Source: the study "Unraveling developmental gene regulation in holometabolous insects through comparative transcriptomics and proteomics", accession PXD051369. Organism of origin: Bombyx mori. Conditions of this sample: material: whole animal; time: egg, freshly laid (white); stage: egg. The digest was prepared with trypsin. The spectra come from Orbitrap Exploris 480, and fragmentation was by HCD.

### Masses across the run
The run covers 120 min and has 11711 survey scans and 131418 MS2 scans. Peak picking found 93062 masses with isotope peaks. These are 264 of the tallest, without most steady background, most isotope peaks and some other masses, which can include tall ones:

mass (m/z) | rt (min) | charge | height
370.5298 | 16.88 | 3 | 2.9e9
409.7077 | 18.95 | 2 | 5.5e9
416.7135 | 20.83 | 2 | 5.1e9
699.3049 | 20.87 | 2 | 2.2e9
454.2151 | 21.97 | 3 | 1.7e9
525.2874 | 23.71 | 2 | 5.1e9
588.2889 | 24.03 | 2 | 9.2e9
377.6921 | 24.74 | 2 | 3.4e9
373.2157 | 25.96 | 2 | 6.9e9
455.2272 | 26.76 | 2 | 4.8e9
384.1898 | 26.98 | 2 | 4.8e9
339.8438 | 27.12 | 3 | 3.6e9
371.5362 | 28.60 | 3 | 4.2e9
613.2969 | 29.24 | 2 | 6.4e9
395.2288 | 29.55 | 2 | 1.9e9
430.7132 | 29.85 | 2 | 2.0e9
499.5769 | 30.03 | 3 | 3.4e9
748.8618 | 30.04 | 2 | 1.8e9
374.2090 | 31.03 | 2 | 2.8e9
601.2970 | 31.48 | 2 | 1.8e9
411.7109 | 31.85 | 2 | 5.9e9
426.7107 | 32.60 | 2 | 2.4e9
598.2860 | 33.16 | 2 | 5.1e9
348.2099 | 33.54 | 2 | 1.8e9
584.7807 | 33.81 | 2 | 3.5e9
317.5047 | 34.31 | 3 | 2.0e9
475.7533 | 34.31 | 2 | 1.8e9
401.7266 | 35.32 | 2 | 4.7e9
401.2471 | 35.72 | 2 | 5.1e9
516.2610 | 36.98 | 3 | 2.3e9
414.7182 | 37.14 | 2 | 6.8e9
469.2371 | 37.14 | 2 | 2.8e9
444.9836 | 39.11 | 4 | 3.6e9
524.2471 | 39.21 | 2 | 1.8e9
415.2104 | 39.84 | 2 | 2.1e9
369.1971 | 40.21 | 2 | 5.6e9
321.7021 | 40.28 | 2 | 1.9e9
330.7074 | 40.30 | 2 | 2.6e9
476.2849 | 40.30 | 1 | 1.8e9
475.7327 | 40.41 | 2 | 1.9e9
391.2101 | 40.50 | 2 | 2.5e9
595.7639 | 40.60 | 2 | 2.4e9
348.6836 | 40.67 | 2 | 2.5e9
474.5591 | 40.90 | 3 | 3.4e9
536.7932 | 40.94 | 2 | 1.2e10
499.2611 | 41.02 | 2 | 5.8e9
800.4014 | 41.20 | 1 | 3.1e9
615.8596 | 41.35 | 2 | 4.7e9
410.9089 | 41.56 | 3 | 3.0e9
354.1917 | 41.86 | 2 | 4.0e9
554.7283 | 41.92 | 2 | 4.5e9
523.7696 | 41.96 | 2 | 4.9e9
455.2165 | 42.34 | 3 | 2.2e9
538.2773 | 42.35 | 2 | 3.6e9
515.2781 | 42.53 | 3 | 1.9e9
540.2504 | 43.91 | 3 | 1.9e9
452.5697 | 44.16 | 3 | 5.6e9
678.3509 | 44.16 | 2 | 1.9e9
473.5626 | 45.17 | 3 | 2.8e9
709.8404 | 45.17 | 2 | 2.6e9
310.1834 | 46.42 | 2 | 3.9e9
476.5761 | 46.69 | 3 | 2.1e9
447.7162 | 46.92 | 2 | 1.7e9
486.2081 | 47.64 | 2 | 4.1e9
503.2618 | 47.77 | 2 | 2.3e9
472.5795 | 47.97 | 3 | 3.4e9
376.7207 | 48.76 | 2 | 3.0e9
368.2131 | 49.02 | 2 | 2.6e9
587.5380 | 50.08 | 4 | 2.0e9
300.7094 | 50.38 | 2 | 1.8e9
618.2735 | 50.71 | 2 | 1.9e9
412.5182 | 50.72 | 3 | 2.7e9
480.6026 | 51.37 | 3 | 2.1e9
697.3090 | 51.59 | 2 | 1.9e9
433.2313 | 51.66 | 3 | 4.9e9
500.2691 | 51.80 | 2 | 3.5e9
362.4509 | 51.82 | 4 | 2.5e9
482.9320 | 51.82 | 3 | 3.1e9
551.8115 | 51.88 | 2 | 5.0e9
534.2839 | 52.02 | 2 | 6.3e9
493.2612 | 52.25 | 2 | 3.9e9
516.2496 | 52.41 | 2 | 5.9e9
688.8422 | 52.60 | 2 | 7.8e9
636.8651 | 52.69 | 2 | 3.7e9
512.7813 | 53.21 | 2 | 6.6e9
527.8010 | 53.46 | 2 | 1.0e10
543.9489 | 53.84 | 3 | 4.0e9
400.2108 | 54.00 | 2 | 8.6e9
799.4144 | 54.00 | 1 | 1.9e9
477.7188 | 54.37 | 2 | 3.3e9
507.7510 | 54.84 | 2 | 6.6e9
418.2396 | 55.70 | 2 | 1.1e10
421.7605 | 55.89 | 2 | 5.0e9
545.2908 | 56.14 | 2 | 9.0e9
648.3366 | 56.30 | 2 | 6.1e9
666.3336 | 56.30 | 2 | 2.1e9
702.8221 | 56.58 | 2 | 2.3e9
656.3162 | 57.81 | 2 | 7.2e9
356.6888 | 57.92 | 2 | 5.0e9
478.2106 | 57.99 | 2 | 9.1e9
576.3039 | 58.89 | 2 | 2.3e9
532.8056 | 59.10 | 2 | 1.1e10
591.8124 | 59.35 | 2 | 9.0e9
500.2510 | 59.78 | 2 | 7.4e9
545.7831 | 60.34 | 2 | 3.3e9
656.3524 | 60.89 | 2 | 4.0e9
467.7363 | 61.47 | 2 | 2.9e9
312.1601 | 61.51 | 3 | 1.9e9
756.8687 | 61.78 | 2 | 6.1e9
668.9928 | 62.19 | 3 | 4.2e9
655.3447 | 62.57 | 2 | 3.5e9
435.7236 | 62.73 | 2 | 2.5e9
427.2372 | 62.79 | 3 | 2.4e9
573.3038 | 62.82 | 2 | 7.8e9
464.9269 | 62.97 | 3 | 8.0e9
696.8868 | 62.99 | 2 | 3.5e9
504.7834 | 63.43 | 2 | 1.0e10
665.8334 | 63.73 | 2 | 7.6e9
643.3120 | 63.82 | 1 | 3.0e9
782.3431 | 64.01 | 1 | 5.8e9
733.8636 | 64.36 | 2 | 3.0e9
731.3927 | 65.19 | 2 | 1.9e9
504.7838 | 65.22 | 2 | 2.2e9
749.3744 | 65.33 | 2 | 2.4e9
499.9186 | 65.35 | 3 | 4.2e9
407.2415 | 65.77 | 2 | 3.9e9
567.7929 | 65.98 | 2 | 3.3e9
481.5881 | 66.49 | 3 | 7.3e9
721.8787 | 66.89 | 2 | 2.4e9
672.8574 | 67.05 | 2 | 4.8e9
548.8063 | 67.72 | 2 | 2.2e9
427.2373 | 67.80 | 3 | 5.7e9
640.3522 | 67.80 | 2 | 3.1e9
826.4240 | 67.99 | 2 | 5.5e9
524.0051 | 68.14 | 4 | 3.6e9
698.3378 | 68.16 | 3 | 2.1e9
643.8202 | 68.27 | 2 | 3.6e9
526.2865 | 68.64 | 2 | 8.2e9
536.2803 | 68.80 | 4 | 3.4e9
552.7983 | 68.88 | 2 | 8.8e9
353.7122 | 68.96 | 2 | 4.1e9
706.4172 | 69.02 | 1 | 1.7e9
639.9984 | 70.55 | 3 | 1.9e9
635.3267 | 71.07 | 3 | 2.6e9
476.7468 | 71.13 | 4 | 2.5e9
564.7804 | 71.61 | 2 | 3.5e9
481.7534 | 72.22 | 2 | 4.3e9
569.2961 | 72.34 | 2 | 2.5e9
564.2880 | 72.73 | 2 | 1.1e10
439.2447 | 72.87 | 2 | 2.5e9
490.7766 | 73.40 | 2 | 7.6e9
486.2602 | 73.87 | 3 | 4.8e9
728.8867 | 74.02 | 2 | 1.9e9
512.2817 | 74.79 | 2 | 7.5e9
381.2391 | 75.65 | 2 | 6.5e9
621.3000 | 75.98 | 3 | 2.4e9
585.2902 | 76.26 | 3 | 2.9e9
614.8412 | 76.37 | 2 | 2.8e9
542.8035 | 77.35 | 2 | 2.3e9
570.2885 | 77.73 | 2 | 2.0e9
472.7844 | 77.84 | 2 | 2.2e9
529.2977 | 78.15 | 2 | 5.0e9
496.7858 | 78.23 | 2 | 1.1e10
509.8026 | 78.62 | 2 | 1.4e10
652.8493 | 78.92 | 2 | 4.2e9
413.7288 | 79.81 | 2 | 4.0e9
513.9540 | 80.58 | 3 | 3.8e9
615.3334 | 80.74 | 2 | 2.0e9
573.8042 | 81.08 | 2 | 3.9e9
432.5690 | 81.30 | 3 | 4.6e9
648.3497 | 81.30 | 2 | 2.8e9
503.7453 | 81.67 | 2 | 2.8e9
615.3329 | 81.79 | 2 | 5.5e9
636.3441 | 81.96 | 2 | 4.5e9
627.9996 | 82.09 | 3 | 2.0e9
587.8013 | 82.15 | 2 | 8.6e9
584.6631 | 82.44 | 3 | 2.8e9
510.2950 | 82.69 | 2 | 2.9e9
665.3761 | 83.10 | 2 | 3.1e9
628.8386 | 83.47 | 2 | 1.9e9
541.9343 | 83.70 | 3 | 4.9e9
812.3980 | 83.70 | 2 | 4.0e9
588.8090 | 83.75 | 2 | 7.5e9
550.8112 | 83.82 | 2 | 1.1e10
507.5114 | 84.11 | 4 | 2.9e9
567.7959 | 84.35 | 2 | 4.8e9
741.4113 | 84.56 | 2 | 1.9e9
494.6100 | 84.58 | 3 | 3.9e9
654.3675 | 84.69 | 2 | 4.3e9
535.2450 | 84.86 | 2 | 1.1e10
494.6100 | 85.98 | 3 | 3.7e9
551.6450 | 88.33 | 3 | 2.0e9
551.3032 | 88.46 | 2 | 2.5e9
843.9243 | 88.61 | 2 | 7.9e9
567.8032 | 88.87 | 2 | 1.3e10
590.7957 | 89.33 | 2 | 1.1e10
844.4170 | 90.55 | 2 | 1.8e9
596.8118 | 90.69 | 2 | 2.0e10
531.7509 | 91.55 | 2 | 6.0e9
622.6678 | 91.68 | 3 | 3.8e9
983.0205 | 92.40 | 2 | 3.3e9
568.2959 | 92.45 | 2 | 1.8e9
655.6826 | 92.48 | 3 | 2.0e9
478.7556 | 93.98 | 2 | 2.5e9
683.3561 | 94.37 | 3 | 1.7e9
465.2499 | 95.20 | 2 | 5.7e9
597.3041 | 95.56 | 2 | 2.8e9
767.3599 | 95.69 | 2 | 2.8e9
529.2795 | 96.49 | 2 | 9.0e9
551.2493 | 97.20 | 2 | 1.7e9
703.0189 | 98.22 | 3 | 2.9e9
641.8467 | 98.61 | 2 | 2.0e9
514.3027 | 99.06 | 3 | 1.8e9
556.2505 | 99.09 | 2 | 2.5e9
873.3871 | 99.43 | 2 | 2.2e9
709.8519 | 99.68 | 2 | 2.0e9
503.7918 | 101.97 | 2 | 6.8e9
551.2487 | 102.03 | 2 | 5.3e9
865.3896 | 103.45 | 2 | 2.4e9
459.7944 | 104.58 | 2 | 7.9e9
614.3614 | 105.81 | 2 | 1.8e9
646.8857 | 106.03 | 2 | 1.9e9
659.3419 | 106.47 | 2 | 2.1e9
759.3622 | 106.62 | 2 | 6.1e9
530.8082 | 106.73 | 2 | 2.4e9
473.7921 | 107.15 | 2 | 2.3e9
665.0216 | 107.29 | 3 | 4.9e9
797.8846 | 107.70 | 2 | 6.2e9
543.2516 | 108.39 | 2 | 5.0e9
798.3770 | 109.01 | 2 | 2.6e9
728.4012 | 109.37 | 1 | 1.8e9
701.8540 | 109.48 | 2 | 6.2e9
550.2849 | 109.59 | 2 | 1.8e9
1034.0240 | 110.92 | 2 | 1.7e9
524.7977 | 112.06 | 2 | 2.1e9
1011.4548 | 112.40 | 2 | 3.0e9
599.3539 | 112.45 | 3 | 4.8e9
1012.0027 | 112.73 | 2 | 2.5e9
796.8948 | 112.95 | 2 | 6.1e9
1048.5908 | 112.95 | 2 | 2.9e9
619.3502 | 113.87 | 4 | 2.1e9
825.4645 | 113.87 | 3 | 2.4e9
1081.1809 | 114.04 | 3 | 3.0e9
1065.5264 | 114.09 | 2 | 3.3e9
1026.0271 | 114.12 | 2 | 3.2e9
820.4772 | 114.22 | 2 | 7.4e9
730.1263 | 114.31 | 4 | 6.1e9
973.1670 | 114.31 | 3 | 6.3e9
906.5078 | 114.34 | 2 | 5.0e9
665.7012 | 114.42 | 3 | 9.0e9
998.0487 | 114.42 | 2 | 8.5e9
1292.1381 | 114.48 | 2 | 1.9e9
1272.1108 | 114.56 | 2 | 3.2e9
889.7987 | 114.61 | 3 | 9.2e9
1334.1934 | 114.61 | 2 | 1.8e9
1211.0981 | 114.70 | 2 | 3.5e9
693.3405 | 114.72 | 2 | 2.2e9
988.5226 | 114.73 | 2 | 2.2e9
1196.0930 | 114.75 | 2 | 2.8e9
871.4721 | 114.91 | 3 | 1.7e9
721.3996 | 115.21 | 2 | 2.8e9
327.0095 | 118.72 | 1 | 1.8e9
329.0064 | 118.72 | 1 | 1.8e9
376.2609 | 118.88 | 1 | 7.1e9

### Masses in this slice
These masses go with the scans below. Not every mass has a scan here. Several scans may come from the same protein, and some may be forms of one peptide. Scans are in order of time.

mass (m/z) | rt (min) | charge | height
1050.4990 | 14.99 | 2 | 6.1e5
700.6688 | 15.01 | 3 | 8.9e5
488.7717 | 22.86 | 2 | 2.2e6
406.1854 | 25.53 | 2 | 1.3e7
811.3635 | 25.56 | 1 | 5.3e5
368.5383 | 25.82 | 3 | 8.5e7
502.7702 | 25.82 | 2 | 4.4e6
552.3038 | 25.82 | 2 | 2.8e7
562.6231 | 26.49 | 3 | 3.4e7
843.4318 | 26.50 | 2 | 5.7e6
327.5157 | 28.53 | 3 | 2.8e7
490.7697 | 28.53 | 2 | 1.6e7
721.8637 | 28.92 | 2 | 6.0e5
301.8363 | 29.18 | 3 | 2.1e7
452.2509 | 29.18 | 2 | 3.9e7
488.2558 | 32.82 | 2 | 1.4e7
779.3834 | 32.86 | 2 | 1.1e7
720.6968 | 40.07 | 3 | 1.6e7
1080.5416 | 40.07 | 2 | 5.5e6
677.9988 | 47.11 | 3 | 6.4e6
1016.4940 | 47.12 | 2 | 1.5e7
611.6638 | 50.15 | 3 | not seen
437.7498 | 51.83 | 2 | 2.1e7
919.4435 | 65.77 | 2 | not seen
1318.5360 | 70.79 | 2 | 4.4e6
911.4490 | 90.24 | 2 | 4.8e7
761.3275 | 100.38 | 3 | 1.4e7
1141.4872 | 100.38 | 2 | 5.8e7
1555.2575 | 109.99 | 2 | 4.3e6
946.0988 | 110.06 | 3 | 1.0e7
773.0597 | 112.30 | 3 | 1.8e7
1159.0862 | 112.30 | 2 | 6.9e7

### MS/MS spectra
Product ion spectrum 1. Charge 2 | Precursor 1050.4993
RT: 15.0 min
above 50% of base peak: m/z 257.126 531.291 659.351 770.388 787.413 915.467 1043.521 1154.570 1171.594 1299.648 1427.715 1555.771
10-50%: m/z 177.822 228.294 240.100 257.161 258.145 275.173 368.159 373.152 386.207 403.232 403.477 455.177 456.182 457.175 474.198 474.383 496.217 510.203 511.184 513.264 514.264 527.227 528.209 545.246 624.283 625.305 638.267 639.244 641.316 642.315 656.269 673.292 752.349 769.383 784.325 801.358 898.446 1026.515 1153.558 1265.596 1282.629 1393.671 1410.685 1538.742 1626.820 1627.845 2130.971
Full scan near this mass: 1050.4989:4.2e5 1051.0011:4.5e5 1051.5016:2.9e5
Assignment: GSNNTAQQQQQQQQQQQK (99%)
From: Uncharacterized protein (A0A8R2GC85)
Fragment matches:
m/z 257.126: internal-QQ
m/z 257.161: y2-H2O
m/z 258.145: y2-NH3
m/z 275.173: y2
m/z 373.152: b4
m/z 386.207: y3-NH3
m/z 403.232: y3
m/z 456.182: b5-H2O
m/z 457.175: b5-NH3
m/z 474.198: b5
m/z 514.264: y4-NH3
m/z 527.227: b6-H2O
m/z 528.209: b6-NH3
m/z 531.291: y4
m/z 642.315: y5-NH3
m/z 656.269: b7-NH3
m/z 659.351: y5
m/z 673.292: b7
m/z 770.388: y6-NH3
m/z 784.325: b8-NH3
m/z 787.413: y6
m/z 801.358: b8
m/z 898.446: y7-NH3
m/z 915.467: y7
m/z 1026.515: y8-NH3
m/z 1043.521: y8
m/z 1154.570: y9-NH3
m/z 1171.594: y9
m/z 1282.629: y10-NH3
m/z 1299.648: y10
m/z 1410.685: y11-NH3
m/z 1427.715: y11
m/z 1538.742: y12-NH3
m/z 1555.771: y12
m/z 1626.820: y13

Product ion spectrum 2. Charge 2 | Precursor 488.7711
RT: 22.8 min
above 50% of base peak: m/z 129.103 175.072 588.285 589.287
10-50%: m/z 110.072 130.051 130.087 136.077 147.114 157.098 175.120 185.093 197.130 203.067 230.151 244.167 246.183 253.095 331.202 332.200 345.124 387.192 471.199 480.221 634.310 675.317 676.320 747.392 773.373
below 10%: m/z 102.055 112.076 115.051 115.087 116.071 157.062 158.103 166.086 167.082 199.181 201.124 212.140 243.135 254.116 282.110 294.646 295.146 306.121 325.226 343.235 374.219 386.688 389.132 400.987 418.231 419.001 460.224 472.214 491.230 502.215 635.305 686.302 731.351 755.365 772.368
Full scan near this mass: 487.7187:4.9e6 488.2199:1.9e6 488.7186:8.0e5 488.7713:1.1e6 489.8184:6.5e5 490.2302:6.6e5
Assignment: TKISEGDVK (99%)
From: Uncharacterized protein (A0A8R2GC85)
Fragment matches:
m/z 102.055: E immonium
m/z 129.103: y1-H2O
m/z 130.087: y1-NH3
m/z 147.114: y1
m/z 212.140: b2-H2O
m/z 230.151: b2
m/z 246.183: y2
m/z 325.226: b3-H2O
m/z 343.235: b3
m/z 418.231: y4
m/z 634.310: y6
m/z 747.392: y7

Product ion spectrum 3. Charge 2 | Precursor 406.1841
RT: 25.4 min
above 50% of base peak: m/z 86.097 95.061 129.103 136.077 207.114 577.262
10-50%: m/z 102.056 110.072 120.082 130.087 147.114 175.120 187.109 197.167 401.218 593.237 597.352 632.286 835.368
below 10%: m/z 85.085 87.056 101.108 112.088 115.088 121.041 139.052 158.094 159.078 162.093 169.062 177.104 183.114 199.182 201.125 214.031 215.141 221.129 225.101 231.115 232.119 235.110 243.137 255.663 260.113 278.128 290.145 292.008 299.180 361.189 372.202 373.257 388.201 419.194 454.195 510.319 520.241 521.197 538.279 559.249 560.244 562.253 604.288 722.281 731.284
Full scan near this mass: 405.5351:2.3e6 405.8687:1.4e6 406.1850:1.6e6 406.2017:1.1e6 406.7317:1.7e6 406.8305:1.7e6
Assignment: SFGTEDR (99%)
From: Uncharacterized protein (A0A8R2GC85)
Fragment matches:
m/z 102.056: E immonium
m/z 112.088: R-NH3 immonium
m/z 120.082: F immonium
m/z 158.094: y1-NH3
m/z 175.120: y1
m/z 207.114: a2
m/z 235.110: b2
m/z 290.145: y2
m/z 419.194: y3
m/z 520.241: y4
m/z 559.249: y5-H2O
m/z 577.262: y5

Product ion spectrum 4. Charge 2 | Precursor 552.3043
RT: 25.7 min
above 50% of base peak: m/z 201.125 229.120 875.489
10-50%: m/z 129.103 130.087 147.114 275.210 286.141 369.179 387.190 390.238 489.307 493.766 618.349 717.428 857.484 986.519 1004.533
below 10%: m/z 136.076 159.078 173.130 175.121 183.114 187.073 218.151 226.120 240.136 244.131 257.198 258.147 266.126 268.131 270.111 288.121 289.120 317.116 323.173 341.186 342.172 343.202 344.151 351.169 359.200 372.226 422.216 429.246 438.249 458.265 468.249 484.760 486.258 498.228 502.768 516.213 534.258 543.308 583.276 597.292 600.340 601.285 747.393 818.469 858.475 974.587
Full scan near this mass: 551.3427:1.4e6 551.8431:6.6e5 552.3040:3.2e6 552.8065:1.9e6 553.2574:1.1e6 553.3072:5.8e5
Assignment: VEGTVEVDKK (99%)
From: Uncharacterized protein (A0A8R2GC85)
Fragment matches:
m/z 129.103: y1-H2O
m/z 130.087: y1-NH3
m/z 147.114: y1
m/z 159.078: internal-GT
m/z 187.073: internal-EG
m/z 201.125: a2
m/z 229.120: b2
m/z 244.131: internal-DK
m/z 257.198: y2-H2O
m/z 258.147: a3
m/z 268.131: b3-H2O
m/z 270.111: internal-EGT-H2O
m/z 275.210: y2
m/z 286.141: b3
m/z 288.121: internal-EGT
m/z 343.202: internal-VDK
m/z 369.179: b4-H2O
m/z 372.226: y3-H2O
m/z 387.190: b4
m/z 390.238: y3
m/z 429.246: y8-H2O^2
m/z 438.249: y8^2
m/z 458.265: a5
m/z 468.249: b5-H2O
m/z 486.258: b5
m/z 489.307: y4
m/z 493.766: y9-H2O^2
m/z 502.768: y9^2
m/z 597.292: b6-H2O
m/z 600.340: y5-H2O
m/z 618.349: y5
m/z 818.469: y7
m/z 857.484: y8-H2O
m/z 875.489: y8
m/z 986.519: y9-H2O
m/z 1004.533: y9

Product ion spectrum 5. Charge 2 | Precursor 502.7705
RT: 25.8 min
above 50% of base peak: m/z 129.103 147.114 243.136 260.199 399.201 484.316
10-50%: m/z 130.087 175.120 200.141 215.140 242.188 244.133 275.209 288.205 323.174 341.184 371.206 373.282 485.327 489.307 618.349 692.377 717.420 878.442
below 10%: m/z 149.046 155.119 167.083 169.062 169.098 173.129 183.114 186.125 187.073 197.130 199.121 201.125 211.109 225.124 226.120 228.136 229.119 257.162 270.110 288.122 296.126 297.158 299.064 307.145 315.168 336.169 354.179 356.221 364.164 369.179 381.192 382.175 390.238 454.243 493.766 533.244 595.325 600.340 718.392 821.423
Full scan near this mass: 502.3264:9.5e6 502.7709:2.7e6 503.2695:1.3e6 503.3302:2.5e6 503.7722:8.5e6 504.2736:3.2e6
Compared with scan 4, the neutral mass is about 99.07 Da lighter. The two peak together, so the shorter may have broken off the longer in the ion source. Recurring here: scan 4's y1, y2, y3, y4 and y5. Moved by the same mass: that scan's b3 to 187.073 (b2 here), b4 to 288.122 (b3 here).
Assignment: EGTVEVDKK (99%)
From: Uncharacterized protein (A0A8R2GC85)
Fragment matches:
m/z 129.103: y1-H2O
m/z 130.087: y1-NH3
m/z 147.114: y1
m/z 169.062: b2-H2O
m/z 187.073: b2
m/z 270.110: b3-H2O
m/z 275.209: y2
m/z 288.122: b3
m/z 369.179: b4-H2O
m/z 390.238: y3
m/z 489.307: y4
m/z 493.766: precursor-H2O^2
m/z 600.340: y5-H2O
m/z 618.349: y5
m/z 717.420: y6

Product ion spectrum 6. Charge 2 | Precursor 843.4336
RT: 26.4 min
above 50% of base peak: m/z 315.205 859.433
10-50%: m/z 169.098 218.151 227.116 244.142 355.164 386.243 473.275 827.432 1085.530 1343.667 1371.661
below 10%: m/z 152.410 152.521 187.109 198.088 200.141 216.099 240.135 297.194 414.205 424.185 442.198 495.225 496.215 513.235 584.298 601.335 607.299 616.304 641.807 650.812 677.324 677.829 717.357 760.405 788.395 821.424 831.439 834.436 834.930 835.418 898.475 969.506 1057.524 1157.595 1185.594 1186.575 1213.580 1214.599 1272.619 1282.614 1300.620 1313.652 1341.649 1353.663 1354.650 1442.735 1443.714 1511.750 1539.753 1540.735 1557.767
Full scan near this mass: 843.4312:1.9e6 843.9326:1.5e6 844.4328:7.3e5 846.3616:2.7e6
Assignment: SRPSTSTAAPEQSAPAK (99%)
From: Uncharacterized protein (A0A8R2GC85)
Fragment matches:
m/z 169.098: internal-AP
m/z 198.088: internal-QS-H2O
m/z 200.141: y2-H2O
m/z 216.099: internal-QS
m/z 218.151: y2
m/z 227.116: b2-NH3
m/z 240.135: internal-AAP
m/z 244.142: b2
m/z 297.194: y3-H2O
m/z 315.205: y3
m/z 355.164: internal-PEQ
m/z 386.243: y4
m/z 442.198: internal-PEQS
m/z 473.275: y5
m/z 513.235: internal-PEQSA
m/z 601.335: y6
m/z 607.299: b12^2
m/z 616.304: b6
m/z 641.807: b13-H2O^2
m/z 650.812: b13^2
m/z 677.324: b14-H2O^2
m/z 677.829: b14-H2O^2 iso1
m/z 717.357: b7
m/z 760.405: a8
m/z 788.395: b8
m/z 827.432: y8
m/z 831.439: a9
m/z 859.433: b9
m/z 898.475: y9
m/z 969.506: y10
m/z 1085.530: b11
m/z 1157.595: y12
m/z 1185.594: a12
m/z 1213.580: b12
m/z 1272.619: a13
m/z 1282.614: b13-H2O
m/z 1300.620: b13
m/z 1343.667: a14
m/z 1371.661: b14
m/z 1442.735: y15
m/z 1511.750: a16
m/z 1539.753: b16

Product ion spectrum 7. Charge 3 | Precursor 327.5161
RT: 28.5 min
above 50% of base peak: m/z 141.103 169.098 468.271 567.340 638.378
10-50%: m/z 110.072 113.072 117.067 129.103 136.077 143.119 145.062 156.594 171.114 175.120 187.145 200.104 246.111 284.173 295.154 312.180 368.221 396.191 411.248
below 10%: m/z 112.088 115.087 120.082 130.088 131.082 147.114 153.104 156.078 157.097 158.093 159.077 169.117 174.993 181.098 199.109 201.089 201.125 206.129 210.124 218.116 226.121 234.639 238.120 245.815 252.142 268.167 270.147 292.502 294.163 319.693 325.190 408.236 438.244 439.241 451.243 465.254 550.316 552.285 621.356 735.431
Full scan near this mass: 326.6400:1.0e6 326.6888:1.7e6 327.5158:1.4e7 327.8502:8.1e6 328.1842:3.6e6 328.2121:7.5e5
Assignment: SGTPAVGVHR (99%)
From: Uncharacterized protein (A0A8R2GC85)
Fragment matches:
m/z 110.072: H immonium
m/z 112.088: R-NH3 immonium
m/z 117.067: a2
m/z 129.103: internal-VG-CO
m/z 131.082: internal-GT-CO
m/z 141.103: internal-PA-CO
m/z 143.119: internal-AV-CO
m/z 145.062: b2
m/z 156.594: y2^2
m/z 157.097: internal-VG
m/z 158.093: y1-NH3
m/z 159.077: internal-GT
m/z 169.098: internal-PA
m/z 171.114: internal-AV
m/z 175.120: y1
m/z 181.098: internal-TP-H2O
m/z 199.109: internal-TP
m/z 206.129: y3^2
m/z 218.116: a3
m/z 234.639: y4^2
m/z 245.815: y7^3
m/z 246.111: b3
m/z 268.167: internal-PAV
m/z 270.147: internal-TPA
m/z 284.173: y5^2
m/z 295.154: y2-NH3
m/z 312.180: y2
m/z 319.693: y6^2
m/z 325.190: internal-PAVG
m/z 368.221: y7^2
m/z 396.191: b5-H2O
m/z 411.248: y3
m/z 451.243: y4-NH3
m/z 468.271: y4
m/z 550.316: y5-NH3
m/z 552.285: b7-H2O
m/z 567.340: y5
m/z 621.356: y6-NH3
m/z 638.378: y6
m/z 735.431: y7

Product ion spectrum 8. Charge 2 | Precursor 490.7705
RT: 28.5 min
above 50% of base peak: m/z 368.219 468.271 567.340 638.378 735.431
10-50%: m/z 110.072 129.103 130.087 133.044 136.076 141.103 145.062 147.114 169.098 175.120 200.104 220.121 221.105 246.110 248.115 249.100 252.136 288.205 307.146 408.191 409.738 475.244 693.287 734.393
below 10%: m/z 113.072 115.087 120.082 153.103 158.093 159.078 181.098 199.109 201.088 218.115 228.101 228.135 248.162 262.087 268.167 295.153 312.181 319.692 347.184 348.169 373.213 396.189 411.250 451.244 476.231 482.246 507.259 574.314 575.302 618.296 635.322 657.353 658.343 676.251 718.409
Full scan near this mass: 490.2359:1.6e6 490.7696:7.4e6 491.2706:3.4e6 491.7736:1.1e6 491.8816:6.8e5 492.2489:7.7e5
Same neutral mass as scan 7, at another charge and at about the same time. Shared peaks include that scan's y2, y3, y4, y5, y6, y6^2, y7 and y7^2.
Assignment: SGTPAVGVHR (99%)
From: Uncharacterized protein (A0A8R2GC85)
Fragment matches:
m/z 110.072: H immonium
m/z 141.103: internal-PA-CO
m/z 145.062: b2
m/z 158.093: y1-NH3
m/z 159.078: internal-GT
m/z 169.098: internal-PA
m/z 175.120: y1
m/z 181.098: internal-TP-H2O
m/z 199.109: internal-TP
m/z 218.115: a3
m/z 228.101: b3-H2O
m/z 228.135: internal-AVG
m/z 246.110: b3
m/z 268.167: internal-PAV
m/z 295.153: y2-NH3
m/z 312.181: y2
m/z 319.692: y6^2
m/z 368.219: y7^2
m/z 396.189: b5-H2O
m/z 409.738: y8-H2O^2
m/z 411.250: y3
m/z 451.244: y4-NH3
m/z 468.271: y4
m/z 567.340: y5
m/z 638.378: y6
m/z 718.409: y7-NH3
m/z 735.431: y7

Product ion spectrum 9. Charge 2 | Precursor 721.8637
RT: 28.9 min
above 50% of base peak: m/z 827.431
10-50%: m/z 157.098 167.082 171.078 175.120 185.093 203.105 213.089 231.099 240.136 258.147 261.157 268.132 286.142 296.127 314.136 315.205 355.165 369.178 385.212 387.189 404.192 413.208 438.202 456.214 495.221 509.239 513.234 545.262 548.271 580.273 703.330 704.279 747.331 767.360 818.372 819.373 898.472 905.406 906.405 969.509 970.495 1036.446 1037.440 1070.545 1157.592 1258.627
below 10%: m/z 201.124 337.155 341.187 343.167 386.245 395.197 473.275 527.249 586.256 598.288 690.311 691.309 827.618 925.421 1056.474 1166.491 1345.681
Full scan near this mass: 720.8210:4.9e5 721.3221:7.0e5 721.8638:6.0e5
Compared with scan 6, the neutral mass is about 243.14 Da lighter. The peaks in common include scan 6's y3, y4, y5, y8, y9, y10 and y12. Shifted by that mass: scan 6's b8 to 545.262 (b6 here).
Assignment: PSTSTAAPEQSAPAK (99%)
From: Uncharacterized protein (A0A8R2GC85)
Fragment matches:
m/z 157.098: a2
m/z 167.082: b2-H2O
m/z 185.093: b2
m/z 201.124: y2-NH3
m/z 240.136: internal-AAP
m/z 258.147: a3
m/z 268.132: b3-H2O
m/z 286.142: b3
m/z 315.205: y3
m/z 341.187: internal-TAAP
m/z 355.165: b4-H2O
m/z 369.178: internal-AAPE
m/z 386.245: y4
m/z 456.214: b5-H2O
m/z 473.275: y5
m/z 513.234: internal-PEQSA
m/z 527.249: b6-H2O
m/z 545.262: b6
m/z 598.288: b7-H2O
m/z 827.431: y8
m/z 898.472: y9
m/z 969.509: y10
m/z 1070.545: y11
m/z 1157.592: y12
m/z 1258.627: y13
m/z 1345.681: y14

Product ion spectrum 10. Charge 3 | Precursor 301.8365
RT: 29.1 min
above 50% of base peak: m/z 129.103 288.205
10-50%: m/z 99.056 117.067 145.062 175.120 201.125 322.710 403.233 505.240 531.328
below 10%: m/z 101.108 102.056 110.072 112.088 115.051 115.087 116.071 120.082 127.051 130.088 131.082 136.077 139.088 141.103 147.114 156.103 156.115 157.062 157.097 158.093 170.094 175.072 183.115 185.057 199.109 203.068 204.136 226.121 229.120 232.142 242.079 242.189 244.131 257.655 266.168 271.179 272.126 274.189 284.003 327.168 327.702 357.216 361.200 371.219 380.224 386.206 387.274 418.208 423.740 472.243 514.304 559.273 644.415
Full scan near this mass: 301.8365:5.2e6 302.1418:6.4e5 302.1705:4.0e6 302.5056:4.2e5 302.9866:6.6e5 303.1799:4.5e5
Assignment: GSDIKDIR (99%)
From: Uncharacterized protein (A0A8R2GC85)
Fragment matches:
m/z 101.108: K immonium
m/z 112.088: R-NH3 immonium
m/z 117.067: a2
m/z 127.051: b2-H2O
m/z 145.062: b2
m/z 158.093: y1-NH3
m/z 175.072: internal-SD-CO
m/z 175.120: y1
m/z 185.057: internal-SD-H2O
m/z 201.125: internal-DI-CO
m/z 203.068: internal-SD
m/z 229.120: internal-DI
m/z 242.079: b3-H2O
m/z 242.189: internal-IK
m/z 244.131: internal-KD
m/z 257.655: y4-NH3^2
m/z 266.168: y4^2
m/z 271.179: y2-NH3
m/z 288.205: y2
m/z 322.710: y5^2
m/z 357.216: internal-DIK
m/z 371.219: y6-H2O^2
m/z 380.224: y6^2
m/z 386.206: y3-NH3
m/z 403.233: y3
m/z 423.740: y7^2
m/z 472.243: internal-DIKD
m/z 514.304: y4-NH3
m/z 531.328: y4
m/z 644.415: y5

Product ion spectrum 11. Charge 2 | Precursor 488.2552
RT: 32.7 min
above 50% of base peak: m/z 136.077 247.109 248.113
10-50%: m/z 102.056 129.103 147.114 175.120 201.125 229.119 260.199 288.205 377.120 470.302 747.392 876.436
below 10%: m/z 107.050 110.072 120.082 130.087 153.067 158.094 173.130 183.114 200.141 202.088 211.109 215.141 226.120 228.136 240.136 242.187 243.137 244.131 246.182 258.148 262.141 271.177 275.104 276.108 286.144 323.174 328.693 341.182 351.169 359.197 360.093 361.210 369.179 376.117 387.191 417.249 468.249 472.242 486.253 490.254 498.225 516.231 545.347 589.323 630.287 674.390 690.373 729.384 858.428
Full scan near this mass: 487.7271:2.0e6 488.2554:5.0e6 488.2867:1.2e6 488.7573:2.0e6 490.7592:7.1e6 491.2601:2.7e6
Against scan 4, the neutral mass is about 128.10 Da lighter. Shared peaks include scan 4's b2, b3, b4 and y1. Shifted by that mass: that scan's y3 to 262.141 (y2 here), y4 to 361.210 (y3 here), y5 to 490.254 (y4 here), y7 to 690.373 (y6 here), y8 to 747.392 (y7 here).
Assignment: VEGTVEVDK (99%)
From: Uncharacterized protein (A0A8R2GC85)
Fragment matches:
m/z 102.056: E immonium
m/z 129.103: y1-H2O
m/z 130.087: y1-NH3
m/z 147.114: y1
m/z 201.125: a2
m/z 211.109: b2-H2O
m/z 229.119: b2
m/z 244.131: y2-H2O
m/z 258.148: a3
m/z 262.141: y2
m/z 286.144: b3
m/z 359.197: a4
m/z 361.210: y3
m/z 369.179: b4-H2O
m/z 387.191: b4
m/z 468.249: b5-H2O
m/z 472.242: y4-H2O
m/z 490.254: y4
m/z 589.323: y5
m/z 690.373: y6
m/z 729.384: y7-H2O
m/z 747.392: y7
m/z 858.428: y8-H2O
m/z 876.436: y8

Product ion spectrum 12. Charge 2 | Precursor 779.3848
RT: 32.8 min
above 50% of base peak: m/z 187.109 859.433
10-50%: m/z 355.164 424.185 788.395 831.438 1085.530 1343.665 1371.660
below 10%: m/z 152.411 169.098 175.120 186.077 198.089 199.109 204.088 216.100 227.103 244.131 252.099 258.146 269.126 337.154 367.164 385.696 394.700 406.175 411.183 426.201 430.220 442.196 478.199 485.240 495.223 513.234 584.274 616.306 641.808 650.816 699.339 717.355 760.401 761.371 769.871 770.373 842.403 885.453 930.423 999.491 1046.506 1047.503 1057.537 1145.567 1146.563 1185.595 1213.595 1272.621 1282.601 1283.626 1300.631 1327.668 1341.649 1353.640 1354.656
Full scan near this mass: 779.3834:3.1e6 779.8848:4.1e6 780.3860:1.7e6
Relative to scan 6, this peptide measures about 128.10 Da lighter. Recurring here: scan 6's b7, b8, b9, b11, b12, b13, b13^2 and b14. Shifted by that mass: that scan's y3 to 187.109 (y2 here), y4 to 258.146 (y3 here), y8 to 699.339 (y7 here), y9 to 770.373 (y8 here).
Assignment: SRPSTSTAAPEQSAPA (99%)
From: Uncharacterized protein (A0A8R2GC85)
Fragment matches:
m/z 169.098: y2-H2O
m/z 187.109: y2
m/z 198.089: internal-QS-H2O
m/z 199.109: internal-PE-CO
m/z 216.100: internal-QS
m/z 227.103: internal-PE
m/z 244.131: internal-TAA
m/z 258.146: y3
m/z 337.154: internal-PEQ-H2O
m/z 355.164: internal-PEQ
m/z 385.696: b8-H2O^2
m/z 394.700: b8^2
m/z 426.201: internal-APEQ
m/z 430.220: b9^2
m/z 442.196: internal-PEQS
m/z 513.234: internal-PEQSA
m/z 584.274: y6-H2O
m/z 616.306: b6
m/z 641.808: b13-H2O^2
m/z 650.816: b13^2
m/z 699.339: y7
m/z 717.355: b7
m/z 760.401: a8
m/z 770.373: y8
m/z 788.395: b8
m/z 831.438: a9
m/z 842.403: b9-NH3
m/z 859.433: b9
m/z 1057.537: a11
m/z 1085.530: b11
m/z 1185.595: a12
m/z 1213.595: b12
m/z 1272.621: a13
m/z 1282.601: b13-H2O
m/z 1300.631: b13
m/z 1343.665: a14
m/z 1353.640: b14-H2O
m/z 1371.660: b14

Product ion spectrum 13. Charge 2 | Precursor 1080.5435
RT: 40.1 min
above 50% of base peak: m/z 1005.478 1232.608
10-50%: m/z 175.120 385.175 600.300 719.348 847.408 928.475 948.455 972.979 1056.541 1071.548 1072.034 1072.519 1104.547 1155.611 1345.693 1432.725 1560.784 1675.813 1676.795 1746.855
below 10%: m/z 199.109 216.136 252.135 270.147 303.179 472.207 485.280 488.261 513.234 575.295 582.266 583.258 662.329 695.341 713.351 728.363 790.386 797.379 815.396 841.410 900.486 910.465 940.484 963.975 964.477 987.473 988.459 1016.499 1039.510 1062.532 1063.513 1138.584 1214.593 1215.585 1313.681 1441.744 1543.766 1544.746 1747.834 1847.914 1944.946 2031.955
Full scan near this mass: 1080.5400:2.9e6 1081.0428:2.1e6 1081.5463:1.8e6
Assignment: KSPTADQSIQVGTGAGSSGQQR (99%)
From: Uncharacterized protein (A0A8R2GC85)
Fragment matches:
m/z 175.120: y1
m/z 199.109: b2-NH3
m/z 216.136: b2
m/z 252.135: internal-PTA-H2O
m/z 270.147: internal-PTA
m/z 303.179: y2
m/z 385.175: internal-PTAD
m/z 485.280: b5
m/z 488.261: y4
m/z 513.234: internal-PTADQ
m/z 575.295: y5
m/z 600.300: b6
m/z 662.329: y6
m/z 719.348: y7
m/z 728.363: b7
m/z 790.386: y8
m/z 797.379: b8-H2O
m/z 815.396: b8
m/z 847.408: y9
m/z 900.486: a9
m/z 910.465: b9-H2O
m/z 928.475: b9
m/z 948.455: y10
m/z 963.975: y20-H2O^2
m/z 964.477: y20-H2O^2 iso1
m/z 972.979: y20^2
m/z 987.473: y11-H2O
m/z 988.459: y11-NH3
m/z 1005.478: y11
m/z 1016.499: y21^2
m/z 1039.510: b10-NH3
m/z 1056.541: b10
m/z 1071.548: precursor-H2O^2
m/z 1072.034: precursor-NH3^2
m/z 1104.547: y12
m/z 1138.584: b11-NH3
m/z 1155.611: b11
m/z 1214.593: y13-H2O
m/z 1215.585: y13-NH3
m/z 1232.608: y13
m/z 1313.681: b13
m/z 1345.693: y14
m/z 1432.725: y15
m/z 1441.744: b15
m/z 1543.766: y16-NH3
m/z 1560.784: y16
m/z 1675.813: y17
m/z 1746.855: y18
m/z 1847.914: y19
m/z 1944.946: y20

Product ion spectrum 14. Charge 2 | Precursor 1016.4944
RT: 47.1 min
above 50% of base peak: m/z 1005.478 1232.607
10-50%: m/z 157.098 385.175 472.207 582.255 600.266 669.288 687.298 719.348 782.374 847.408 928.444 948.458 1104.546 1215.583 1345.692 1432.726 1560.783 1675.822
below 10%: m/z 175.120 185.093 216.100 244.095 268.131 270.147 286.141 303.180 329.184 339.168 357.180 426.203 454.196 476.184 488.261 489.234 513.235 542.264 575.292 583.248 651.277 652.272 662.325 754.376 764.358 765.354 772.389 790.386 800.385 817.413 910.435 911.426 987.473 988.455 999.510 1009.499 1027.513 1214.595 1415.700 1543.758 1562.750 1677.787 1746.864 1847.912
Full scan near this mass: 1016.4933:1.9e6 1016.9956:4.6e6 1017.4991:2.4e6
Relative to scan 13, the neutral mass is about 128.10 Da lighter. Shared peaks include scan 13's y11, y12, y13, y14, y15, y16, y17 and y19. Shifted by that mass: scan 13's b5 to 357.180 (b4 here), b6 to 472.207 (b5 here), b7 to 600.266 (b6 here), b8 to 687.298 (b7 here), b9 to 800.385 (b8 here).
Assignment: SPTADQSIQVGTGAGSSGQQR (99%)
From: Uncharacterized protein (A0A8R2GC85)
Fragment matches:
m/z 157.098: a2
m/z 175.120: y1
m/z 185.093: b2
m/z 216.100: internal-QS
m/z 244.095: internal-DQ
m/z 268.131: b3-H2O
m/z 270.147: internal-PTA
m/z 286.141: b3
m/z 303.180: y2
m/z 329.184: a4
m/z 339.168: b4-H2O
m/z 357.180: b4
m/z 385.175: internal-PTAD
m/z 454.196: b5-H2O
m/z 472.207: b5
m/z 488.261: y4
m/z 513.235: internal-PTADQ
m/z 575.292: y5
m/z 582.255: b6-H2O
m/z 600.266: b6
m/z 662.325: y6
m/z 669.288: b7-H2O
m/z 687.298: b7
m/z 719.348: y7
m/z 772.389: y16-NH3^2
m/z 782.374: b8-H2O
m/z 790.386: y8
m/z 800.385: b8
m/z 847.408: y9
m/z 910.435: b9-H2O
m/z 928.444: b9
m/z 948.458: y10
m/z 987.473: y11-H2O
m/z 988.455: y11-NH3
m/z 1005.478: y11
m/z 1009.499: b10-H2O
m/z 1027.513: b10
m/z 1104.546: y12
m/z 1214.595: y13-H2O
m/z 1215.583: y13-NH3
m/z 1232.607: y13
m/z 1345.692: y14
m/z 1415.700: y15-NH3
m/z 1432.726: y15
m/z 1543.758: y16-NH3
m/z 1560.783: y16
m/z 1675.822: y17
m/z 1847.912: y19

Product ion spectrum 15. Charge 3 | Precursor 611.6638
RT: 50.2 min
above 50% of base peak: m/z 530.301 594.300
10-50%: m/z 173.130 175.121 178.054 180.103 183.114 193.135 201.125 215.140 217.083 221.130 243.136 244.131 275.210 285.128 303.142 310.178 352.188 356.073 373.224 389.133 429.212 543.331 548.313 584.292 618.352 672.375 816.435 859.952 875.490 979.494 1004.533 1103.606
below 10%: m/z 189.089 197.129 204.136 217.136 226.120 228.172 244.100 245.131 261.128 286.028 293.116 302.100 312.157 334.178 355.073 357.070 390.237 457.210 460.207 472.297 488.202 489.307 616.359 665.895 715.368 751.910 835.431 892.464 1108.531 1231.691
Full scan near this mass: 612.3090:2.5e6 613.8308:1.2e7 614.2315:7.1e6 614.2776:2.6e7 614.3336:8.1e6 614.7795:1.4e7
Assignment: ISEGDVKVEGTVEVDKK as its M+1 isotope (99%)
From: Uncharacterized protein (A0A8R2GC85)
Fragment matches:
m/z 173.130: a2
m/z 183.114: b2-H2O
m/z 201.125: b2
m/z 275.210: y2
m/z 302.100: internal-EGD
m/z 312.157: b3-H2O
m/z 389.133: internal-SEGD
m/z 390.237: y3
m/z 489.307: y4
m/z 616.359: y11^2
m/z 618.352: y5
m/z 751.910: y14^2
m/z 816.435: y15^2
m/z 859.952: y16^2
m/z 875.490: y8
m/z 1004.533: y9
m/z 1103.606: y10
m/z 1231.691: y11

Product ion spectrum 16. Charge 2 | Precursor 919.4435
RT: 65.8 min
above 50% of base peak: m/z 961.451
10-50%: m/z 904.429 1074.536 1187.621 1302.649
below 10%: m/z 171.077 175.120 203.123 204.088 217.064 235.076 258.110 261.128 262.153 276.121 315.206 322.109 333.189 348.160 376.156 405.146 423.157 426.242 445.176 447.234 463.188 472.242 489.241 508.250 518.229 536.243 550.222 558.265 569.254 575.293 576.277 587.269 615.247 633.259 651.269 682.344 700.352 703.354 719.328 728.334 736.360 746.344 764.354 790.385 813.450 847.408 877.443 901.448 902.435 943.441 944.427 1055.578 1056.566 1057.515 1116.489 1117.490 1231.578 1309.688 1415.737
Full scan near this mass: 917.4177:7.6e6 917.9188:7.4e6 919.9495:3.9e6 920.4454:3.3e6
Assignment: TSSM[+15.9949]LDLIGGGSQQNASR (99%)
From: Uncharacterized protein (A0A8R2GC85)
Fragment matches:
m/z 171.077: b2-H2O
m/z 175.120: y1
m/z 217.064: internal-SM[+15.9949]-H2O
m/z 235.076: internal-SM[+15.9949]
m/z 258.110: b3-H2O
m/z 261.128: internal-M[+15.9949]L
m/z 262.153: y2
m/z 276.121: b3
m/z 322.109: internal-SSM[+15.9949]
m/z 333.189: y3
m/z 348.160: internal-SM[+15.9949]L
m/z 376.156: internal-M[+15.9949]LD
m/z 405.146: b4-H2O
m/z 423.157: b4
m/z 447.234: y4
m/z 463.188: internal-SM[+15.9949]LD
m/z 472.242: b5-CH4SO
m/z 489.241: internal-M[+15.9949]LDL
m/z 508.250: a5
m/z 518.229: b5-H2O
m/z 536.243: b5
m/z 558.265: y5-NH3
m/z 575.293: y5
m/z 587.269: b6-CH4SO
m/z 633.259: b6-H2O
m/z 651.269: b6
m/z 700.352: b7-CH4SO
m/z 703.354: y6
m/z 736.360: a7
m/z 746.344: b7-H2O
m/z 764.354: b7
m/z 790.385: y7
m/z 847.408: y8
m/z 877.443: b8
m/z 904.429: y9
m/z 943.441: y10-H2O
m/z 944.427: y10-NH3
m/z 961.451: y10
m/z 1057.515: y11-NH3
m/z 1074.536: y11
m/z 1187.621: y12
m/z 1302.649: y13
m/z 1415.737: y14

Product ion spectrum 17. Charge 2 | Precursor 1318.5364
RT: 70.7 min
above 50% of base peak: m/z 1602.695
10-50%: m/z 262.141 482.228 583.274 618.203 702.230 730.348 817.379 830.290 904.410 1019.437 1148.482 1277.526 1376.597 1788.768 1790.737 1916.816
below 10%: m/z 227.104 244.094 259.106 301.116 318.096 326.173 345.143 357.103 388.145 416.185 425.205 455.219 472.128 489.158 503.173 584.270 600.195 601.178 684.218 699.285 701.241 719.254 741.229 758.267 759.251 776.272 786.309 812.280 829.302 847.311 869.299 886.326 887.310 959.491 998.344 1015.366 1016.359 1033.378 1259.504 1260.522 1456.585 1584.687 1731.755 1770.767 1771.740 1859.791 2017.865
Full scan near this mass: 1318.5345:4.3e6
Assignment: DDSGNETGAGEPEVEEDSSFTGYDK as its M+1 isotope (99%)
From: Uncharacterized protein (A0A8R2GC85)
Fragment matches:
m/z 227.104: internal-EP
m/z 244.094: internal-NE
m/z 259.106: internal-SGN
m/z 262.141: y2
m/z 301.116: internal-GNE
m/z 318.096: b3
m/z 326.173: internal-PEV
m/z 345.143: internal-NET
m/z 357.103: b4-H2O
m/z 425.205: y3
m/z 455.219: internal-EPEV
m/z 472.128: b5-NH3
m/z 482.228: y4
m/z 489.158: b5
m/z 583.274: y5
m/z 600.195: b6-H2O
m/z 601.178: b6-NH3
m/z 618.203: b6
m/z 699.285: internal-PEVEED
m/z 701.241: b7-H2O
m/z 702.230: b7-NH3
m/z 719.254: b7
m/z 730.348: y6
m/z 758.267: b8-H2O
m/z 759.251: b8-NH3
m/z 776.272: b8
m/z 817.379: y7
m/z 829.302: b9-H2O
m/z 830.290: b9-NH3
m/z 847.311: b9
m/z 886.326: b10-H2O
m/z 887.310: b10-NH3
m/z 904.410: y8
m/z 1015.366: b11-H2O
m/z 1016.359: b11-NH3
m/z 1019.437: y9
m/z 1033.378: b11
m/z 1148.482: y10
m/z 1259.504: y11-H2O
m/z 1260.522: y24^2
m/z 1277.526: y11
m/z 1376.597: y12
m/z 1584.687: y14-H2O
m/z 1602.695: y14
m/z 1771.740: y16-NH3
m/z 1788.768: y16
m/z 1859.791: y17
m/z 1916.816: y18
m/z 2017.865: y19

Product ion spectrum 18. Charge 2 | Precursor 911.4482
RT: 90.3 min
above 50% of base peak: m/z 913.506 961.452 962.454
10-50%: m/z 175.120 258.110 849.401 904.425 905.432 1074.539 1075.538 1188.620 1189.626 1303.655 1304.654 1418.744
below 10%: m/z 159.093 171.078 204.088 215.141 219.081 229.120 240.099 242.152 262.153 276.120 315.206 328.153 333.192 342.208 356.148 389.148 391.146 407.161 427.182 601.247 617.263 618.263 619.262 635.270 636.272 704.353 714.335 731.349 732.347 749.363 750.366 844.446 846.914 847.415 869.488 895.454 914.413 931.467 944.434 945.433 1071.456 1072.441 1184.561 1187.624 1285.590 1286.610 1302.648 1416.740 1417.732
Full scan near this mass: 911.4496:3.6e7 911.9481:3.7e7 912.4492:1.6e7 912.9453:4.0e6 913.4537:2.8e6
Relative to scan 16, this peptide measures about 15.99 Da lighter. Recurring here: scan 16's y2, y3, y8, y9, y10, y11, y12 and y13. Moved by the same mass: scan 16's b4 to 407.161, b6 to 635.270.
Assignment: TSSMLDLIGGGSQQNASR (99%)
From: Uncharacterized protein (A0A8R2GC85)
Fragment matches:
m/z 171.078: b2-H2O
m/z 175.120: y1
m/z 258.110: b3-H2O
m/z 262.153: y2
m/z 276.120: b3
m/z 333.192: y3
m/z 389.148: b4-H2O
m/z 407.161: b4
m/z 617.263: b6-H2O
m/z 635.270: b6
m/z 847.415: y8
m/z 904.425: y9
m/z 905.432: y9 iso1
m/z 944.434: y10-NH3
m/z 961.452: y10
m/z 1074.539: y11
m/z 1187.624: y12
m/z 1302.648: y13

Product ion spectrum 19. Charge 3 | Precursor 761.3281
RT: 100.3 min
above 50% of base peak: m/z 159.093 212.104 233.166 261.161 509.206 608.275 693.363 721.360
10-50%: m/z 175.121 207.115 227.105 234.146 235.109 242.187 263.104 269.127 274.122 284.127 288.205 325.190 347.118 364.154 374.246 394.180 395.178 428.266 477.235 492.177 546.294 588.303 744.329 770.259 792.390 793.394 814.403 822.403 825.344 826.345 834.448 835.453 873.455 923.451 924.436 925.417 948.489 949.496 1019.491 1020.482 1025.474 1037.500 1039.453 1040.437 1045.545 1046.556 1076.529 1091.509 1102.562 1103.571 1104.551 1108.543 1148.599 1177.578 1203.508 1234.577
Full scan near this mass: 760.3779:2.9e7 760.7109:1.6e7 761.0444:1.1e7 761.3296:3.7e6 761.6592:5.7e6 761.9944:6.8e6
Assignment: FDNDYDFEQANTEFEELR (99%)
From: Uncharacterized protein (A0A8R2GC85)
Fragment matches:
m/z 175.121: y1
m/z 235.109: a2
m/z 263.104: b2
m/z 288.205: y2
m/z 492.177: b4
m/z 546.294: y4
m/z 693.363: y5
m/z 822.403: y6
m/z 923.451: y7
m/z 1019.491: y8-H2O
m/z 1020.482: y8-NH3
m/z 1037.500: y8
m/z 1091.509: y9-NH3
m/z 1108.543: y9
Probably mixed in: KIWC[+57.0215]FGPEGTGPNILVDC[+57.0215]SK, 3+, precursor 760.05. Ions: y2 234.146, b2 242.187, y3 394.180, b3 428.266, y4 509.206, b4 588.303, y5 608.275, y6 721.360, b6 792.390, y7 834.448, y8 948.489, y9 1045.545, y10 1102.562

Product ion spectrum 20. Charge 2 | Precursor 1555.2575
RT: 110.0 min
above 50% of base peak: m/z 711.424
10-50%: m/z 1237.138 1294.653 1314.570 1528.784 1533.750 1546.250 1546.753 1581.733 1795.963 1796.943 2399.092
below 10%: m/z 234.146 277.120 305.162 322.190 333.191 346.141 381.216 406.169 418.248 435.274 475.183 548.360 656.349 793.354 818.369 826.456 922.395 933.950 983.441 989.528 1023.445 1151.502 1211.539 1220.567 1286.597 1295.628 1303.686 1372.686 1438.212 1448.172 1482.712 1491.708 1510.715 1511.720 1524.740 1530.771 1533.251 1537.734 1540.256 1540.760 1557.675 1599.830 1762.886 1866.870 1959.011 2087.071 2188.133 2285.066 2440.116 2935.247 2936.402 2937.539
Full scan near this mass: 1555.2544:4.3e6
Assignment: SFGTEDRETQYPVAPQSQVYDYILFR (99%)
From: Uncharacterized protein (A0A8R2GC85)
Fragment matches:
m/z 305.162: y2-NH3
m/z 322.190: y2
m/z 418.248: y3-NH3
m/z 435.274: y3
m/z 548.360: y4
m/z 711.424: y5
m/z 793.354: b7
m/z 826.456: y6
m/z 922.395: b8
m/z 989.528: y7
m/z 1023.445: b9
m/z 1151.502: b10
m/z 1237.138: y20^2
m/z 1294.653: y21^2
m/z 1303.686: y10
m/z 1314.570: b11
m/z 1438.212: y24^2
m/z 1528.784: y12
m/z 1546.250: precursor-H2O^2
m/z 1546.753: precursor-NH3^2
m/z 1581.733: b14
m/z 1599.830: y13
m/z 1795.963: y15
m/z 1959.011: y16
m/z 2087.071: y17
m/z 2188.133: y18
m/z 2399.092: b21

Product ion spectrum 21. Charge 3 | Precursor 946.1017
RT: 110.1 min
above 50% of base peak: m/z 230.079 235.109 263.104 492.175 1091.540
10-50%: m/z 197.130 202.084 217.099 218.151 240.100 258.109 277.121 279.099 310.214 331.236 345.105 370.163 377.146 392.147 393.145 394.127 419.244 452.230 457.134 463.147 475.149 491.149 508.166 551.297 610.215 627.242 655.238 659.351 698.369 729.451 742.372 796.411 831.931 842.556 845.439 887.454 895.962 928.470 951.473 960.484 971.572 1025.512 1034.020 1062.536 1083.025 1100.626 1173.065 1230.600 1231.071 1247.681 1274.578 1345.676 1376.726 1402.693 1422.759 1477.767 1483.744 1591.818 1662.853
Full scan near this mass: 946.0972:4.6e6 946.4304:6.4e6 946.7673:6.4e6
Against scan 19, the neutral mass is about 554.32 Da heavier. The peaks in common include scan 19's b2 and b4. Moved by the same mass: scan 19's y5 to 1247.681 (y10 here), y6 to 1376.726 (y11 here), y7 to 1477.767 (y12 here), y8 to 1591.818 (y13 here), y9 to 1662.853 (y14 here).
Assignment: FDNDYDFEQANTEFEELRNQLAK (99%)
From: Uncharacterized protein (A0A8R2GC85)
Fragment matches:
m/z 202.084: internal-DN-CO
m/z 218.151: y2
m/z 230.079: internal-DN
m/z 235.109: a2
m/z 240.100: internal-EQ-H2O
m/z 258.109: internal-EQ
m/z 263.104: b2
m/z 277.121: internal-FE
m/z 279.099: internal-DY
m/z 331.236: y3
m/z 345.105: internal-DND
m/z 377.146: b3
m/z 392.147: internal-DFE
m/z 393.145: internal-NDY
m/z 394.127: internal-DYD
m/z 475.149: b4-NH3
m/z 492.175: b4
m/z 627.242: a5
m/z 655.238: b5
m/z 796.411: y13^2
m/z 831.931: y14^2
m/z 887.454: y15-NH3^2
m/z 895.962: y15^2
m/z 951.473: y16-H2O^2
m/z 960.484: y16^2
m/z 971.572: y8
m/z 1025.512: y17-NH3^2
m/z 1034.020: y17^2
m/z 1083.025: y18-NH3^2
m/z 1091.540: y18^2
m/z 1173.065: y19^2
m/z 1247.681: y10
m/z 1376.726: y11
m/z 1477.767: y12
m/z 1591.818: y13
m/z 1662.853: y14

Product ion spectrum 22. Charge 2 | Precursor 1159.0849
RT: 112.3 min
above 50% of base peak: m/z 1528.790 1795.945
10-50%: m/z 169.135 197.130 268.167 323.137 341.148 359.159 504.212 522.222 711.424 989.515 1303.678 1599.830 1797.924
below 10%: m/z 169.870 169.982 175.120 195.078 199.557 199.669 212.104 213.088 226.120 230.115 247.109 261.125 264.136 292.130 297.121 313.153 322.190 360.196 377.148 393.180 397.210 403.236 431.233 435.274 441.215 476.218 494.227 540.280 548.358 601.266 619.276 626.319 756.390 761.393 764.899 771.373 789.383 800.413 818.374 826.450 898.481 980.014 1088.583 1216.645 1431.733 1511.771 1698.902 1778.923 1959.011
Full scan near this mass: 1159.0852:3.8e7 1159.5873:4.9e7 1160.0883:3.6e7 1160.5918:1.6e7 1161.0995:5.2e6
Against scan 20, the neutral mass is about 792.35 Da lighter. The peaks in common include scan 20's y5, y6, y7, y10, y12, y13, y15 and y16. Moved by the same mass, divided by the ion's charge: that scan's b10 to 359.159 (b3 here), b11 to 522.222 (b4 here), b14 to 789.383 (b7 here), y21^2 to 898.481 (y15^2 here).
Assignment: ETQYPVAPQSQVYDYILFR (99%)
From: Uncharacterized protein (A0A8R2GC85)
Fragment matches:
m/z 169.135: internal-PV-CO
m/z 175.120: y1
m/z 197.130: internal-PV
m/z 212.104: internal-TQ-H2O
m/z 213.088: b2-H2O
m/z 226.120: internal-PQ
m/z 230.115: internal-TQ
m/z 261.125: internal-YP
m/z 264.136: internal-QY-CO
m/z 268.167: internal-PVA
m/z 292.130: internal-QY
m/z 313.153: internal-PQS
m/z 322.190: y2
m/z 341.148: b3-H2O
m/z 359.159: b3
m/z 360.196: internal-YPV
m/z 393.180: internal-TQY
m/z 431.233: internal-YPVA
m/z 435.274: y3
m/z 441.215: internal-PQSQ
m/z 494.227: a4
m/z 504.212: b4-H2O
m/z 522.222: b4
m/z 540.280: internal-PQSQV
m/z 548.358: y4
m/z 601.266: b5-H2O
m/z 619.276: b5
m/z 711.424: y5
m/z 756.390: y12-NH3^2
m/z 761.393: a7
m/z 764.899: y12^2
m/z 771.373: b7-H2O
m/z 789.383: b7
m/z 800.413: y13^2
m/z 826.450: y6
m/z 898.481: y15^2
m/z 980.014: y16^2
m/z 989.515: y7
m/z 1088.583: y8
m/z 1216.645: y9
m/z 1303.678: y10
m/z 1431.733: y11
m/z 1511.771: y12-NH3
m/z 1528.790: y12
m/z 1599.830: y13
m/z 1698.902: y14
m/z 1778.923: y15-NH3
m/z 1795.945: y15
m/z 1959.011: y16

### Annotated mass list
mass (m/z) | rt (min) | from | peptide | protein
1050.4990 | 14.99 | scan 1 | GSNNTAQQQQQQQQQQQK | Uncharacterized protein (A0A8R2GC85)
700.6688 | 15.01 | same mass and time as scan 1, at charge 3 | GSNNTAQQQQQQQQQQQK | Uncharacterized protein (A0A8R2GC85)
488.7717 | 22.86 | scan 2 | TKISEGDVK | Uncharacterized protein (A0A8R2GC85)
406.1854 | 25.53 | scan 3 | SFGTEDR | Uncharacterized protein (A0A8R2GC85)
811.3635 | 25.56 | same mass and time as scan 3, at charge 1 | SFGTEDR | Uncharacterized protein (A0A8R2GC85)
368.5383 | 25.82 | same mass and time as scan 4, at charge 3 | VEGTVEVDKK | Uncharacterized protein (A0A8R2GC85)
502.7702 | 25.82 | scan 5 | EGTVEVDKK | Uncharacterized protein (A0A8R2GC85)
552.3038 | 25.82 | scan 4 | VEGTVEVDKK | Uncharacterized protein (A0A8R2GC85)
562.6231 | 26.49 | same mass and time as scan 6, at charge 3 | SRPSTSTAAPEQSAPAK | Uncharacterized protein (A0A8R2GC85)
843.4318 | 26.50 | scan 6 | SRPSTSTAAPEQSAPAK | Uncharacterized protein (A0A8R2GC85)
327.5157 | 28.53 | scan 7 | SGTPAVGVHR | Uncharacterized protein (A0A8R2GC85)
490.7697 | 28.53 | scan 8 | SGTPAVGVHR | Uncharacterized protein (A0A8R2GC85)
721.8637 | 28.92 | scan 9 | PSTSTAAPEQSAPAK | Uncharacterized protein (A0A8R2GC85)
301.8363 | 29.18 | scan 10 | GSDIKDIR | Uncharacterized protein (A0A8R2GC85)
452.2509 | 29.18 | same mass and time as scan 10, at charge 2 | GSDIKDIR | Uncharacterized protein (A0A8R2GC85)
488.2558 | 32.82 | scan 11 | VEGTVEVDK | Uncharacterized protein (A0A8R2GC85)
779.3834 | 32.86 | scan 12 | SRPSTSTAAPEQSAPA | Uncharacterized protein (A0A8R2GC85)
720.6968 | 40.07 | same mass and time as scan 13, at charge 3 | KSPTADQSIQVGTGAGSSGQQR | Uncharacterized protein (A0A8R2GC85)
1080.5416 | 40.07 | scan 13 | KSPTADQSIQVGTGAGSSGQQR | Uncharacterized protein (A0A8R2GC85)
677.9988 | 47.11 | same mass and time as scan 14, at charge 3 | SPTADQSIQVGTGAGSSGQQR | Uncharacterized protein (A0A8R2GC85)
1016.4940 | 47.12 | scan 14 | SPTADQSIQVGTGAGSSGQQR | Uncharacterized protein (A0A8R2GC85)
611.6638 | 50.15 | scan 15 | ISEGDVKVEGTVEVDKK as its M+1 isotope | Uncharacterized protein (A0A8R2GC85)
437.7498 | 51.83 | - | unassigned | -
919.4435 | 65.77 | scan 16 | TSSM[+15.9949]LDLIGGGSQQNASR | Uncharacterized protein (A0A8R2GC85)
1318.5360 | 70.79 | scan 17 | DDSGNETGAGEPEVEEDSSFTGYDK as its M+1 isotope | Uncharacterized protein (A0A8R2GC85)
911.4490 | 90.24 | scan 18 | TSSMLDLIGGGSQQNASR | Uncharacterized protein (A0A8R2GC85)
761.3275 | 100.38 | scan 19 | FDNDYDFEQANTEFEELR | Uncharacterized protein (A0A8R2GC85)
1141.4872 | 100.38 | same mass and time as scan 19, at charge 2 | FDNDYDFEQANTEFEELR | Uncharacterized protein (A0A8R2GC85)
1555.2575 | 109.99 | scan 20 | SFGTEDRETQYPVAPQSQVYDYILFR | Uncharacterized protein (A0A8R2GC85)
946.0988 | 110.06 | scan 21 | FDNDYDFEQANTEFEELRNQLAK | Uncharacterized protein (A0A8R2GC85)
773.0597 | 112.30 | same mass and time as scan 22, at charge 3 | ETQYPVAPQSQVYDYILFR | Uncharacterized protein (A0A8R2GC85)
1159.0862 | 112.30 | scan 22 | ETQYPVAPQSQVYDYILFR | Uncharacterized protein (A0A8R2GC85)

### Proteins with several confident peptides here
- Scans 1, 2, 3, 4, 5, 6, 7, 8, 9, 10, 11, 12, 13, 14, 15, 16, 17, 18, 19, 20, 21 and 22: 20 peptides of Uncharacterized protein (A0A8R2GC85). These scans cover residues 43-76, 142-191, 196-213, 302-368 and 463-479 of its 479 residues.